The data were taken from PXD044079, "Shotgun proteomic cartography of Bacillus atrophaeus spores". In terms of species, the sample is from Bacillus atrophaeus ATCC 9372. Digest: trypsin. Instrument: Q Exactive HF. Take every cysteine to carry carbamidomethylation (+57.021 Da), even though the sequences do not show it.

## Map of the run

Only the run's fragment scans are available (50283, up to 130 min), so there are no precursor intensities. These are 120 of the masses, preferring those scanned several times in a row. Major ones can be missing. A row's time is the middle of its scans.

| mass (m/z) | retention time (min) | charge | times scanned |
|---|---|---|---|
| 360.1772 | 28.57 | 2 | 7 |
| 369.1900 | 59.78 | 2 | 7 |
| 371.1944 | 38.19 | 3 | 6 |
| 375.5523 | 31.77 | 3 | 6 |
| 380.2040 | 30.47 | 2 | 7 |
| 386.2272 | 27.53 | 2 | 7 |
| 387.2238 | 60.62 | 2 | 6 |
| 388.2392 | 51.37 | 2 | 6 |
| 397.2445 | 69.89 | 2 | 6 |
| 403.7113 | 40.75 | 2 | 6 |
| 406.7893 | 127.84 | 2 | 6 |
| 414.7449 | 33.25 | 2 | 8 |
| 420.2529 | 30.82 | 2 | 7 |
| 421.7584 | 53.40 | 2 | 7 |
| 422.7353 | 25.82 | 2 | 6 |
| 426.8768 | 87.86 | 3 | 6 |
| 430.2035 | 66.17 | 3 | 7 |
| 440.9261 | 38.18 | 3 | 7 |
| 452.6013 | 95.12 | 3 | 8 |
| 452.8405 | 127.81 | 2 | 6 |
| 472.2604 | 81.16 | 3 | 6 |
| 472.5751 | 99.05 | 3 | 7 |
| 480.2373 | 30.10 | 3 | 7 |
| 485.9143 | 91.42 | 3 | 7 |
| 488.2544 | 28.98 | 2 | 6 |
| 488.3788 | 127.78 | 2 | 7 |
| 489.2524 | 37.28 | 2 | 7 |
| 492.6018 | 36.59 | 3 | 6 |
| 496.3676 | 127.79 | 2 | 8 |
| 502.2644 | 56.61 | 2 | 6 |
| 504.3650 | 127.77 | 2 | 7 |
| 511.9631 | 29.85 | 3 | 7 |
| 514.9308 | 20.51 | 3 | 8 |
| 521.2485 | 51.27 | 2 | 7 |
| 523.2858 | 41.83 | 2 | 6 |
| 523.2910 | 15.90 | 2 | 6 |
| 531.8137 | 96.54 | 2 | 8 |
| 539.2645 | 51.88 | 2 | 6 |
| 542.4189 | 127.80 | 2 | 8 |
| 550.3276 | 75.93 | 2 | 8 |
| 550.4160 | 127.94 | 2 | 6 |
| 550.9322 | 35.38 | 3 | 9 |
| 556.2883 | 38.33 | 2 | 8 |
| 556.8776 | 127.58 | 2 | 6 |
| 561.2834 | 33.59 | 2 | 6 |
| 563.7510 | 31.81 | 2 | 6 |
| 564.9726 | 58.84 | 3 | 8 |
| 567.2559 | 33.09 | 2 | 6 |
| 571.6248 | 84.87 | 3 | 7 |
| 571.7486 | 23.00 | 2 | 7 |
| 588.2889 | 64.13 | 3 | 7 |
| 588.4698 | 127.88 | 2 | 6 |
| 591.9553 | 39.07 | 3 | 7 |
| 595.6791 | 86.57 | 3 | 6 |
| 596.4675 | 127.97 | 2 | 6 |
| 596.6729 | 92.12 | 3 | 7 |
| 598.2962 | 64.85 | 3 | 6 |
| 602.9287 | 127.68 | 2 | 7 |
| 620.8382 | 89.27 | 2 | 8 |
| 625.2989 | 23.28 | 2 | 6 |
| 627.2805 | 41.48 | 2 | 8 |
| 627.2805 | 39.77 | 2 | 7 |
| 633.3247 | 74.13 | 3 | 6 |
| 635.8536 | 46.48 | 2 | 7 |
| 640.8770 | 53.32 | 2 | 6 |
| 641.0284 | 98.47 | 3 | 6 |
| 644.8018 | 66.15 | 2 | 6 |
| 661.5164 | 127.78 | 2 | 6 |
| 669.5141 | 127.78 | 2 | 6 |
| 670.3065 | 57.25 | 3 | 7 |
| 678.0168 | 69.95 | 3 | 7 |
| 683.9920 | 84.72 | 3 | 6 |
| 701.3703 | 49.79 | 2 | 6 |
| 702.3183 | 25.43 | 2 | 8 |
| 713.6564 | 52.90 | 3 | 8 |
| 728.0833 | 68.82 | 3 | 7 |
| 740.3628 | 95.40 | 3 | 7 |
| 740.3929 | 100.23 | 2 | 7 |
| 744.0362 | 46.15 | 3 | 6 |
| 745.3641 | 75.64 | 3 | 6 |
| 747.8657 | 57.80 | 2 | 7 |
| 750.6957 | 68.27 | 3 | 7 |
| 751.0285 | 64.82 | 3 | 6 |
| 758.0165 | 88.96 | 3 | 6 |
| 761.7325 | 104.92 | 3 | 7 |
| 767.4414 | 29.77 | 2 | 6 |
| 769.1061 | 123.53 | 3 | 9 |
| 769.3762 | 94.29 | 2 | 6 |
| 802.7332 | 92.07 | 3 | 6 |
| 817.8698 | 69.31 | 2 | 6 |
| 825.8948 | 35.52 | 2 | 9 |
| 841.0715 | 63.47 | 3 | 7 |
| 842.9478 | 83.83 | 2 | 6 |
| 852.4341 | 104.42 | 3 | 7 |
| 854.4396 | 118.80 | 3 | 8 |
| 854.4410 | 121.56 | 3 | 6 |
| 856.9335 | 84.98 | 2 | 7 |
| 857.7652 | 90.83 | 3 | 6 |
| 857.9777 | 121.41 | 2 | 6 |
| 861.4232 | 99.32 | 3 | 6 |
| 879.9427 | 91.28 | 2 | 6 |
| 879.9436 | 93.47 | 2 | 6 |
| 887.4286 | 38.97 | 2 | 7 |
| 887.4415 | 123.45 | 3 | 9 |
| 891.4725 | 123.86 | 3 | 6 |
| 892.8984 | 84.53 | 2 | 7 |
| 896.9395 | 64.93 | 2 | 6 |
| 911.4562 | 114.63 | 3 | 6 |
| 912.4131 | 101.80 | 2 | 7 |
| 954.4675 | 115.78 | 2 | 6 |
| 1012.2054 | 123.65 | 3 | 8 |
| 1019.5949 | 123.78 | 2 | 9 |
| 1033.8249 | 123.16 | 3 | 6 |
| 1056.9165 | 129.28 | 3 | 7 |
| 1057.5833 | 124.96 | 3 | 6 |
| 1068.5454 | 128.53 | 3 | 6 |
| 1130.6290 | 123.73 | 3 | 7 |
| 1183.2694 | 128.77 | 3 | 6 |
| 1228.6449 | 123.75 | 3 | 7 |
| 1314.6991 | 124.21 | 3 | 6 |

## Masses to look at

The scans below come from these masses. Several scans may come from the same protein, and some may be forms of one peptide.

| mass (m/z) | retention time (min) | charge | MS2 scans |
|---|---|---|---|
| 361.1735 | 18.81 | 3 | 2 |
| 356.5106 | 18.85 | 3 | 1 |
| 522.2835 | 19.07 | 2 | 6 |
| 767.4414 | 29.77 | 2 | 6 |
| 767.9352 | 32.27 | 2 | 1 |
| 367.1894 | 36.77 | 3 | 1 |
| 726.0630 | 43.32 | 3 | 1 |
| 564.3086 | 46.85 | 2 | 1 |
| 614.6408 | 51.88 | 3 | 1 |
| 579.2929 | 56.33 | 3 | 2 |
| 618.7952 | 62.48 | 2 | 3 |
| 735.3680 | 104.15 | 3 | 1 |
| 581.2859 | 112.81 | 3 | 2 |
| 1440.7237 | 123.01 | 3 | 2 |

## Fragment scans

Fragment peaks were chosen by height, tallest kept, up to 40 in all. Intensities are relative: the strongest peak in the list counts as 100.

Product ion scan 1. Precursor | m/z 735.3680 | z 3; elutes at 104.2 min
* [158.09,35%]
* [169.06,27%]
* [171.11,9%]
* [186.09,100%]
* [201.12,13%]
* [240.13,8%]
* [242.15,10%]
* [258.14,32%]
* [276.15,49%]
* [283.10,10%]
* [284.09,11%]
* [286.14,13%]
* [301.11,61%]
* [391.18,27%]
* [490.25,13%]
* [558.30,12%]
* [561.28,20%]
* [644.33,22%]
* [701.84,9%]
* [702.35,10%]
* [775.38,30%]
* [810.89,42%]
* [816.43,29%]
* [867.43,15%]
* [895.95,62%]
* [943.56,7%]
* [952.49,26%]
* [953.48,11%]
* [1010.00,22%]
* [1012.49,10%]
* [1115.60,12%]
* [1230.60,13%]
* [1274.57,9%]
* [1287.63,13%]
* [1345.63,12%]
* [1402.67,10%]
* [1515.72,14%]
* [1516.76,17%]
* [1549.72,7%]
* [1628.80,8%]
Possible identities:
#1 NADIGLAFDGDGDRLIAVDEK (confidence 99%)
Protein: Phosphoglucosamine mutase (glmM, A0ABN3ZIP0)
Marked peaks: 276.15: y2+; 391.18: y3+; 490.25: y4+; 561.28: y5+; 943.56: y8+; 1115.60: y10+; 558.30: y10++; 1287.63: y12+; 644.33: y12++; 1402.67: y13+; 701.84: y13++; 1549.72: y14+; 775.38: y14++; 810.89: y15++; 867.43: y16++; 895.95: y17++; 952.49: y18++; 1010.00: y19++; 186.09: b2+; 301.11: b3+; 258.14: y2-H2O+; 169.06: b2-NH3+; 283.10: b3-H2O+; 284.09: b3-NH3+; 158.09: a2+; 171.11: internal IG; 242.15: internal GLA; 286.14: internal DIG; 702.35: y13++ M+1

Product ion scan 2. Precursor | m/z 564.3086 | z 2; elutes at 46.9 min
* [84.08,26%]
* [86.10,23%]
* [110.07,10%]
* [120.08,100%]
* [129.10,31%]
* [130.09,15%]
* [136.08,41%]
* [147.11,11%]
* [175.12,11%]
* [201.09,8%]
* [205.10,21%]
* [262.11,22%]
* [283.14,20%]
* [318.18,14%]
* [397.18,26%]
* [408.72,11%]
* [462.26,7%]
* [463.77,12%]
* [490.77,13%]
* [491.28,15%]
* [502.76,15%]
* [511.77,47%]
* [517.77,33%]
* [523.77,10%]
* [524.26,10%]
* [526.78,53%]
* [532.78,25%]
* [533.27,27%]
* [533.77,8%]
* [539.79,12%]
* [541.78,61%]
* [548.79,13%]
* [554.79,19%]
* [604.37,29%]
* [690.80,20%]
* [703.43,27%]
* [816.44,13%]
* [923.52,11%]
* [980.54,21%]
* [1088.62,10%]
Possible identities:
#1 FGGYVLTKDK (confidence 99%)
Protein: Phosphoglucosamine mutase (glmM, A0ABN3ZIP0)
Marked peaks: 147.11: y1+; 491.28: y4+; 604.37: y5+; 703.43: y6+; 923.52: y8+; 462.26: y8++; 980.54: y9+; 490.77: y9++; 205.10: b2+; 262.11: b3+; 129.10: y1-H2O+; 130.09: y1-NH3+; 84.08: immonium K-NH3; 86.10: immonium L/I; 120.08: immonium F; 136.08: immonium Y

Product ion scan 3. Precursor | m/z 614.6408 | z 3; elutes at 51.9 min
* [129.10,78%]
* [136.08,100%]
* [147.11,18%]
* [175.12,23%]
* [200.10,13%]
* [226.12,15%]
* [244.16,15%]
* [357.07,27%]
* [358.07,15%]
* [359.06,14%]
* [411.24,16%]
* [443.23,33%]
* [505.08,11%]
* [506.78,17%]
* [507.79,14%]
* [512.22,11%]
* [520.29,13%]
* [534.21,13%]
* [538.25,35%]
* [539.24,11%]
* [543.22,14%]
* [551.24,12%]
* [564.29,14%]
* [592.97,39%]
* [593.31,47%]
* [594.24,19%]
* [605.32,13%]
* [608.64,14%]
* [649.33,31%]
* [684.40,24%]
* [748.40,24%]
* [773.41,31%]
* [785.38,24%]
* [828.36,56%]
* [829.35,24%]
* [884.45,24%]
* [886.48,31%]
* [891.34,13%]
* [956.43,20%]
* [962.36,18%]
Possible identities: no peptide assigned

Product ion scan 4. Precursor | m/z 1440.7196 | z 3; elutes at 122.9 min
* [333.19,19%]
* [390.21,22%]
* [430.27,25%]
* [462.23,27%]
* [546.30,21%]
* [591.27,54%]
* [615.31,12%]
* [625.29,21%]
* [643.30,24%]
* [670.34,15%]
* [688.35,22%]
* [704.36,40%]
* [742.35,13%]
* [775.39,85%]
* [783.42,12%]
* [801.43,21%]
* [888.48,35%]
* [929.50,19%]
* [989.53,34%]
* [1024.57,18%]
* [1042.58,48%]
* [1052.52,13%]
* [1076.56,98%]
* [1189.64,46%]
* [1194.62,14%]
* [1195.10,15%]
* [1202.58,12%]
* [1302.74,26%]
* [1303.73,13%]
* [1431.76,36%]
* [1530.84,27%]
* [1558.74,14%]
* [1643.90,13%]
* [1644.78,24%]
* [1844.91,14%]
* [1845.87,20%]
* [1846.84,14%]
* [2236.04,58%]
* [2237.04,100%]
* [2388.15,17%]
Possible identities:
#1 TTDVTGIIQLPEGVEMVMPGDNTEM[+15.9949]IVELISTIAIEEGTR via the M+2 peak (confidence 35%)
#2 TTDVTGIIQLPEGVEMVM[+15.9949]PGDNTEMIVELISTIAIEEGTR via the M+2 peak (confidence 25%)
#3 TTDVTGIIQLPEGVEM[+15.9949]VMPGDNTEMIVELISTIAIEEGTR via the M+2 peak (confidence 20%)
Too few site-determining ions to place the modification firmly.
Protein: Elongation factor Tu (tuf, A0ABN3ZL50)
Marked peaks, assuming the first: 333.19: y3+; 462.23: y4+; 591.27: y5+; 704.36: y6+; 775.39: y7+; 888.48: y8+; 989.53: y9+; 1076.56: y10+; 1189.64: y11+; 1431.76: y13+; 1530.84: y14+; 1643.90: y15+; 688.35: b7+; 801.43: b8+; 929.50: b9+; 1042.58: b10+; 670.34: b7-H2O+; 783.42: b8-H2O+; 1024.57: b10-H2O+

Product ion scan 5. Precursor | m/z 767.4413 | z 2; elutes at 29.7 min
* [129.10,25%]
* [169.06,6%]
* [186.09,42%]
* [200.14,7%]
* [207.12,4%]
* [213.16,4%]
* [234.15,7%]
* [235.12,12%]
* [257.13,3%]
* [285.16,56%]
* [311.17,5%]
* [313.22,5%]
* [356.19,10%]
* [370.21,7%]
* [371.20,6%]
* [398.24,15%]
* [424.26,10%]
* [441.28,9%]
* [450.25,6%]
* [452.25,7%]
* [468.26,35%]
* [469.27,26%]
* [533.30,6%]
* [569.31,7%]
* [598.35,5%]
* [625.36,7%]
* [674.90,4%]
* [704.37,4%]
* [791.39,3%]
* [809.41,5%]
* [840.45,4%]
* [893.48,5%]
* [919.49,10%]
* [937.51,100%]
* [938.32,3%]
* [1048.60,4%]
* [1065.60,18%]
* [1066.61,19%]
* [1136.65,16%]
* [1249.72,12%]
Possible identities:
#1 GQVLAKPGTITPHSK (confidence 99%)
Protein: Elongation factor Tu (tuf, A0ABN3ZL50)
Marked peaks: 234.15: y2+; 371.20: y3+; 468.26: y4+; 569.31: y5+; 840.45: y8+; 937.51: y9+; 1065.60: y10+; 533.30: y10++; 1136.65: y11+; 1249.72: y12+; 625.36: y12++; 674.90: y13++; 186.09: b2+; 285.16: b3+; 398.24: b4+; 469.27: b5+; 1066.61: b11+; 129.10: y1-H2O+; 450.25: y4-H2O+; 919.49: y9-H2O+; 169.06: b2-NH3+; 452.25: b5-NH3+; 1048.60: b11-H2O+; 441.28: a5+; 200.14: internal AK; 207.12: internal PH-CO; 213.16: internal VL; 235.12: internal PH; 313.22: internal LAK

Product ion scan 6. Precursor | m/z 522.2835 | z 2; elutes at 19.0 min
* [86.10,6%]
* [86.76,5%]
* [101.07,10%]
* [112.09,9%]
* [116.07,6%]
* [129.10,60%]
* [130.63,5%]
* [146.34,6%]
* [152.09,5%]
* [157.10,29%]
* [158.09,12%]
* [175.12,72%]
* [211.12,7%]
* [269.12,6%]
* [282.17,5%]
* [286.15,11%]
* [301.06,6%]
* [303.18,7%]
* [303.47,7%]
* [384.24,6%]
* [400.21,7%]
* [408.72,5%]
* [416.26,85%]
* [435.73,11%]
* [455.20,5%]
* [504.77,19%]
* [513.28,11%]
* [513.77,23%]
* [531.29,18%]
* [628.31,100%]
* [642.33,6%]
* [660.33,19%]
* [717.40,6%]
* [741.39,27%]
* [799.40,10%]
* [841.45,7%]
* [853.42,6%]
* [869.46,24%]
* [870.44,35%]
Possible identities:
#1 GVAREDIQR (confidence 99%)
Protein: Elongation factor Tu (tuf, A0ABN3ZL50)
Marked peaks: 175.12: y1+; 303.18: y2+; 416.26: y3+; 531.29: y4+; 660.33: y5+; 408.72: y6++; 157.10: b2+; 384.24: b4+; 513.28: b5+; 628.31: b6+; 741.39: b7+; 869.46: b8+; 158.09: y1-NH3+; 286.15: y2-NH3+; 642.33: y5-H2O+; 799.40: y6-NH3+; 400.21: y6-NH3++; 870.44: y7-NH3+; 435.73: y7-NH3++; 129.10: a2+; 841.45: a8+; 513.77: parent-NH3++; 86.10: immonium L/I; 101.07: immonium Q; 112.09: immonium R-NH3

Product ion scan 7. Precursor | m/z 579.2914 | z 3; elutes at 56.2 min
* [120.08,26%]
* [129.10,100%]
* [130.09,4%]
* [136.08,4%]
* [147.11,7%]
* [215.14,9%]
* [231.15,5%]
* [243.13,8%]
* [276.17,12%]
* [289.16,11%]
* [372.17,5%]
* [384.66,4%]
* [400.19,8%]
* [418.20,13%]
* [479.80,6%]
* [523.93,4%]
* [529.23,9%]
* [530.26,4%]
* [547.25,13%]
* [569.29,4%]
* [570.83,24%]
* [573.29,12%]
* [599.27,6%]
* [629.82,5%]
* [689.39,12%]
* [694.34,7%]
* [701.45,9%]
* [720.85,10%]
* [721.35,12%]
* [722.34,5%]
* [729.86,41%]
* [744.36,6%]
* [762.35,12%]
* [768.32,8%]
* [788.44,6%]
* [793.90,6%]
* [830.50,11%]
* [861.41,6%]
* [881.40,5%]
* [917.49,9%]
Possible identities:
#1 FKAEVYVLSKEEGGR, carrying an aluminium ion in place of three protons (+23.958 Da) at an undetermined site (confidence 90%)
Protein: Elongation factor Tu (tuf, A0ABN3ZL50)
Marked peaks: 289.16: y3+; 418.20: y4+; 547.25: y5+; 569.29: y10++; 276.17: b2+; 599.27: b5+; 762.35: b6+; 861.41: b7+; 400.19: y4-H2O+; 529.23: y5-H2O+; 744.36: y7-H2O+; 722.34: y13-NH3++; 573.29: parent-H2O+++; 120.08: immonium F; 136.08: immonium Y

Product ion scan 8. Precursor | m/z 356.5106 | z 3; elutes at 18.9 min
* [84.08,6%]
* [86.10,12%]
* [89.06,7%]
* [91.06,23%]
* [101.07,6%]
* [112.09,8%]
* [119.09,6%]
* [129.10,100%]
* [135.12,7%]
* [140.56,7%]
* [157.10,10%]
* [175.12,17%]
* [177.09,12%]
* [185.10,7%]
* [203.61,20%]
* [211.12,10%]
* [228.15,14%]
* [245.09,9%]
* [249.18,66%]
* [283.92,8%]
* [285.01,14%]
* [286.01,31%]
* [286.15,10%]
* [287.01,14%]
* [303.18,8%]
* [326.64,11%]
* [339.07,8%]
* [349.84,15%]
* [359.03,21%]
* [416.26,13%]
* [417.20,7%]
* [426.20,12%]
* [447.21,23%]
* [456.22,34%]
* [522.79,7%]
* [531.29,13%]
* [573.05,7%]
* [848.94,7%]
Relative to scan 6, the neutral mass is about 23.96 Da heavier. Shared peaks include scan 6's b2+, y1+, y2+, y3+ and y4+.
Possible identities:
#1 GVAREDIQR and an aluminium ion in place of three protons (+23.958 Da), position not fixed by the fragments (confidence 90%)
Protein: Elongation factor Tu (tuf, A0ABN3ZL50)
Marked peaks: 175.12: y1+; 303.18: y2+; 416.26: y3+; 531.29: y4+; 456.22: y7++; 157.10: b2+; 326.64: b6++; 447.21: b8++; 286.15: y2-NH3+; 129.10: a2+; 228.15: internal AR; 86.10: immonium L/I; 101.07: immonium Q; 112.09: immonium R-NH3

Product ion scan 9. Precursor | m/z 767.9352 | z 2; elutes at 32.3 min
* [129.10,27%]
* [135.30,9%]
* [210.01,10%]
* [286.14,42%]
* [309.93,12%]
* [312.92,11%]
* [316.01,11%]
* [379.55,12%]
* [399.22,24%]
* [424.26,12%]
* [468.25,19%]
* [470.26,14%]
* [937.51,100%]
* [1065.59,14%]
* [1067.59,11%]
Compared with scan 5, this peptide measures about 0.99 Da heavier. Recurring here: that scan's y4+ and y9+. Shifted by that mass: that scan's b3+ to 286.14, b4+ to 399.22, b5+ to 470.26.
Possible identities:
#1 GQ[+0.9840]VLAKPGTITPHSK (confidence 85%)
Protein: Elongation factor Tu (tuf, A0ABN3ZL50)
Marked peaks: 468.25: y4+; 937.51: y9+; 286.14: b3+; 399.22: b4+; 470.26: b5+; 129.10: y1-H2O+

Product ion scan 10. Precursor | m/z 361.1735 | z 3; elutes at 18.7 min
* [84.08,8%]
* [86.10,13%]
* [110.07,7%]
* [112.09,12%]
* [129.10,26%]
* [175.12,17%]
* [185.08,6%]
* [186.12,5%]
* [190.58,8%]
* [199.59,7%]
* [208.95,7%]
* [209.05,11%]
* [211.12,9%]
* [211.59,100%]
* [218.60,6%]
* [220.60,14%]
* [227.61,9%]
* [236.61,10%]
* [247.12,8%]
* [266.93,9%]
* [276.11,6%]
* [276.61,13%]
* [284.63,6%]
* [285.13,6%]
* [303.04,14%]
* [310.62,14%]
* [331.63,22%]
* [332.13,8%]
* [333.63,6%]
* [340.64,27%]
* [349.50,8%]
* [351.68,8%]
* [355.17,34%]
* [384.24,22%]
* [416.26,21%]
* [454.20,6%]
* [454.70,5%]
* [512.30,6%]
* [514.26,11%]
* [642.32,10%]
Relative to scan 6, the neutral mass is about 37.95 Da heavier. Recurring here: scan 6's b4+, y1+ and y3+.
Possible identities:
#1 GVAREDIQR with a calcium ion in place of two protons (+37.947 Da) (unlocalised) (confidence 90%)
Protein: Elongation factor Tu (tuf, A0ABN3ZL50)
Marked peaks: 175.12: y1+; 416.26: y3+; 285.13: y4++; 384.24: b4+; 333.63: b6++; 454.20: b8++; 276.11: y4-H2O++; 276.61: y4-NH3++; 340.64: y5-H2O++; 454.70: y7-NH3++; 129.10: a2+; 355.17: parent-H2O+++; 86.10: immonium L/I; 112.09: immonium R-NH3

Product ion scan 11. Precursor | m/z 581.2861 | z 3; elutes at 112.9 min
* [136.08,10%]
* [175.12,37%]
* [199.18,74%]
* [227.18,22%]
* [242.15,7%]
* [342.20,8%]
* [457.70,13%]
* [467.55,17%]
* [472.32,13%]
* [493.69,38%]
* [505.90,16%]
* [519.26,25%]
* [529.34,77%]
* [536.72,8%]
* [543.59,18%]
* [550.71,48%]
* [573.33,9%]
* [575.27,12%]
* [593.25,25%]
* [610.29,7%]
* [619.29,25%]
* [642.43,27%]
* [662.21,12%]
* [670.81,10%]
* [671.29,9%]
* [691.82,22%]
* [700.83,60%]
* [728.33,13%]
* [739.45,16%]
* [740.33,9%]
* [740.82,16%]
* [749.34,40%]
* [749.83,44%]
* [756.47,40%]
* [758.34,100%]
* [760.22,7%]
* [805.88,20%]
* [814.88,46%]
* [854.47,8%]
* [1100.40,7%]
Possible identities:
#1 LLDYAEAGDNIGALLR plus a calcium ion in place of two protons (+37.947 Da), site not determined (confidence 90%)
Protein: Elongation factor Tu (tuf, A0ABN3ZL50)
Marked peaks: 175.12: y1+; 472.32: y4+; 529.34: y5+; 642.43: y6+; 756.47: y7+; 519.26: y10++; 619.29: y12++; 700.83: y13++; 467.55: y13+++; 758.34: y14++; 505.90: y14+++; 814.88: y15++; 543.59: y15+++; 227.18: b2+; 342.20: b3+; 739.45: y7-NH3+; 575.27: y11-NH3++; 610.29: y12-H2O++; 691.82: y13-H2O++; 749.34: y14-H2O++; 749.83: y14-NH3++; 805.88: y15-H2O++; 199.18: a2+; 242.15: internal IGA; 136.08: immonium Y

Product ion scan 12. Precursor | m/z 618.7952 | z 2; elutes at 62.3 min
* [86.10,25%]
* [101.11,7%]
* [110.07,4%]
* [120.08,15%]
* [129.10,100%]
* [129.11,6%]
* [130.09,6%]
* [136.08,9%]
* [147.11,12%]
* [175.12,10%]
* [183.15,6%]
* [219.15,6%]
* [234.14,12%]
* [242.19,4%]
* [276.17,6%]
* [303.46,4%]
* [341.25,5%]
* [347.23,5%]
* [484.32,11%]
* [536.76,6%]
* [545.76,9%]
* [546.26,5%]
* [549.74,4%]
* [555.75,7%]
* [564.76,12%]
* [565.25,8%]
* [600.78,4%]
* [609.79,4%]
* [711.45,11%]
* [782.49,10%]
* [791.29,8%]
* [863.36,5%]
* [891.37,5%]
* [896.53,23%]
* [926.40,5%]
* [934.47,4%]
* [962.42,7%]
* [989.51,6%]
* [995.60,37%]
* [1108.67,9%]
Possible identities:
#1 FKAEVYVLSK + an iron(III) ion in place of three protons (+52.911 Da) (site open) (confidence 75%)
Protein: Elongation factor Tu (tuf, A0ABN3ZL50), if the peptide is right
Marked peaks: 147.11: y1+; 234.14: y2+; 347.23: y3+; 276.17: b2+; 791.29: b6+; 129.10: y1-H2O+; 130.09: y1-NH3+; 609.79: parent-H2O++; 86.10: immonium L/I; 101.11: immonium K; 120.08: immonium F; 136.08: immonium Y

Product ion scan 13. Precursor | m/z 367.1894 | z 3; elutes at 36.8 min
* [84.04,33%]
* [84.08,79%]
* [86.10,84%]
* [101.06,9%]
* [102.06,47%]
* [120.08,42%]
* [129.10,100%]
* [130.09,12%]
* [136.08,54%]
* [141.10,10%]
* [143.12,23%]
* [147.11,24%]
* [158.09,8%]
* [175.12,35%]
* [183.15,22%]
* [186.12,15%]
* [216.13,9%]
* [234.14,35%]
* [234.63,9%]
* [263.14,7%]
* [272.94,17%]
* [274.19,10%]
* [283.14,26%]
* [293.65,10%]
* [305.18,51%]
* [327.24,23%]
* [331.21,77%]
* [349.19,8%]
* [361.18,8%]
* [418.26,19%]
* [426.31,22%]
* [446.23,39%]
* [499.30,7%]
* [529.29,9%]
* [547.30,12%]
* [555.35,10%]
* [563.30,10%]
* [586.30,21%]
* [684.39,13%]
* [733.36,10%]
Possible identities:
#1 GKYFGTDGVR (confidence 99%)
Protein: Phosphoglucosamine mutase (glmM, A0ABN3ZIP0)
Marked peaks: 175.12: y1+; 274.19: y2+; 331.21: y3+; 446.23: y4+; 186.12: b2+; 349.19: b3+; 158.09: y1-NH3+; 586.30: y6-H2O+; 293.65: y6-H2O++; 733.36: y7-H2O+; 361.18: parent-H2O+++; 84.08: immonium K-NH3; 120.08: immonium F; 136.08: immonium Y
Likely interfering peptide: KVVVEEIASK, charge 3, m/z 367.89; its peaks: 147.11: y1+; 234.14: y2+; 305.18: y3+; 327.24: b3+; 418.26: y4+; 426.31: b4+; 555.35: b5+; 684.39: b6+

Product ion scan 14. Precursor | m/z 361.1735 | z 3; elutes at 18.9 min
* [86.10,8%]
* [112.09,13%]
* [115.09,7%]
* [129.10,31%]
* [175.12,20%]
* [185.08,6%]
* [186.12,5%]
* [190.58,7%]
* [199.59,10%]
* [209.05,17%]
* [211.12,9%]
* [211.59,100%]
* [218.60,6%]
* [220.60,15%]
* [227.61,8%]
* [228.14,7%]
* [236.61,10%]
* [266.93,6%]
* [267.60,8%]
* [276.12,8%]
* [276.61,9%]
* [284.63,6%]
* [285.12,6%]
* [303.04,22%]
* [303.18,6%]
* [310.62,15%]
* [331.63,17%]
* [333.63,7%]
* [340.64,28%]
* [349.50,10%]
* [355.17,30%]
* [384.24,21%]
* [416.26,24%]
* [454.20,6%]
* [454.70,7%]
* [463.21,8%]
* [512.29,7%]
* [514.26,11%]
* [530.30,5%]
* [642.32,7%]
The same precursor as scan 10 and at about the same time. A modification may sit on another residue here, which would move the fragments between the two sites. Shared peaks include scan 10's b4+, b6++, b8++, y1+ and y3+.
Possible identities:
#1 GVAREDIQR plus a calcium ion in place of two protons (+37.947 Da), site not determined (confidence 90%)
Protein: Elongation factor Tu (tuf, A0ABN3ZL50)
Marked peaks: 175.12: y1+; 303.18: y2+; 416.26: y3+; 463.21: y7++; 384.24: b4+; 276.12: b5++; 333.63: b6++; 454.20: b8++; 514.26: y4-NH3+; 340.64: y5-H2O++; 454.70: y7-NH3++; 267.60: b5-NH3++; 129.10: a2+; 355.17: parent-H2O+++; 228.14: internal AR; 86.10: immonium L/I; 112.09: immonium R-NH3

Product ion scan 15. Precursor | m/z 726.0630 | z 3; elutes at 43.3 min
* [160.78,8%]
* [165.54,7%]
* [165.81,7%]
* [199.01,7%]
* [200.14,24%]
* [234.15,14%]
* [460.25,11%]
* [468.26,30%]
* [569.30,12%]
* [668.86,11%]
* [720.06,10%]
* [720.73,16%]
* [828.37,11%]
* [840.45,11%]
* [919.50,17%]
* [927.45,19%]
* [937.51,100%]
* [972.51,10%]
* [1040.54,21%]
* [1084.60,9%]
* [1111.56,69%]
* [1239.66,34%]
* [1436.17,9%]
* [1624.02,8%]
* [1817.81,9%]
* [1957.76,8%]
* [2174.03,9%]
Possible identities:
#1 EDIQRGQ[+0.9840]VLAKPGTITPHSK (confidence 45%)
#2 EDIQ[+0.9840]RGQVLAKPGTITPHSK (confidence 40%)
Too few site-determining ions to place the modification firmly.
Protein: Elongation factor Tu (tuf, A0ABN3ZL50)
Marked peaks, assuming the first: 234.15: y2+; 468.26: y4+; 569.30: y5+; 840.45: y8+; 937.51: y9+; 828.37: b7+; 927.45: b8+; 1040.54: b9+; 1111.56: b10+; 1239.66: b11+; 668.86: b12++; 919.50: y9-H2O+; 460.25: y9-H2O++; 720.06: parent-H2O+++; 200.14: internal AK

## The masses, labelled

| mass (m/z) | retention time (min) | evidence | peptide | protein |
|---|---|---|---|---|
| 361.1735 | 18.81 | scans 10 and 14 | GVAREDIQR with a calcium ion in place of two protons (+37.947 Da) (unlocalised) | tuf |
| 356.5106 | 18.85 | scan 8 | GVAREDIQR, carrying an aluminium ion in place of three protons (+23.958 Da) at an undetermined site | tuf |
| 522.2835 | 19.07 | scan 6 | GVAREDIQR | tuf |
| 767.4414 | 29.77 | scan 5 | GQVLAKPGTITPHSK | tuf |
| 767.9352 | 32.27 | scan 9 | GQ[+0.9840]VLAKPGTITPHSK | tuf |
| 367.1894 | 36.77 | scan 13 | GKYFGTDGVR | glmM |
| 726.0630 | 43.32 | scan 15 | EDIQRGQ[+0.9840]VLAKPGTITPHSK (site uncertain) | tuf |
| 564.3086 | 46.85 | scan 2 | FGGYVLTKDK | glmM |
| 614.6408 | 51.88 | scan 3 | unlabelled | - |
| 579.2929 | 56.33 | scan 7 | FKAEVYVLSKEEGGR, carrying an aluminium ion in place of three protons (+23.958 Da) at an undetermined site | tuf |
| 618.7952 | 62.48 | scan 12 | FKAEVYVLSK with an iron(III) ion in place of three protons (+52.911 Da); the site is not settled (uncertain) | tuf, if the peptide is right |
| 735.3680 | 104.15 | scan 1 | NADIGLAFDGDGDRLIAVDEK | glmM |
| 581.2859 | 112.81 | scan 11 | LLDYAEAGDNIGALLR and a calcium ion in place of two protons (+37.947 Da), position not fixed by the fragments | tuf |
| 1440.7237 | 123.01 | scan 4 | TTDVTGIIQLPEGVEMVMPGDNTEM[+15.9949]IVELISTIAIEEGTR via the M+2 peak (site uncertain) | tuf |

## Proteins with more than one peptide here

- Scans 1, 2 and 13: 3 peptides of Phosphoglucosamine mutase (glmM, A0ABN3ZIP0). These scans cover residues 2-11, 29-38 and 232-252 of its 448 residues.
- Scans 4, 5, 6, 7, 8, 9, 10, 11, 14 and 15: 6 peptides of Elongation factor Tu (tuf, A0ABN3ZL50). These scans cover residues 267-321 and 337-376 of its 396 residues. Scan 12 may belong here too.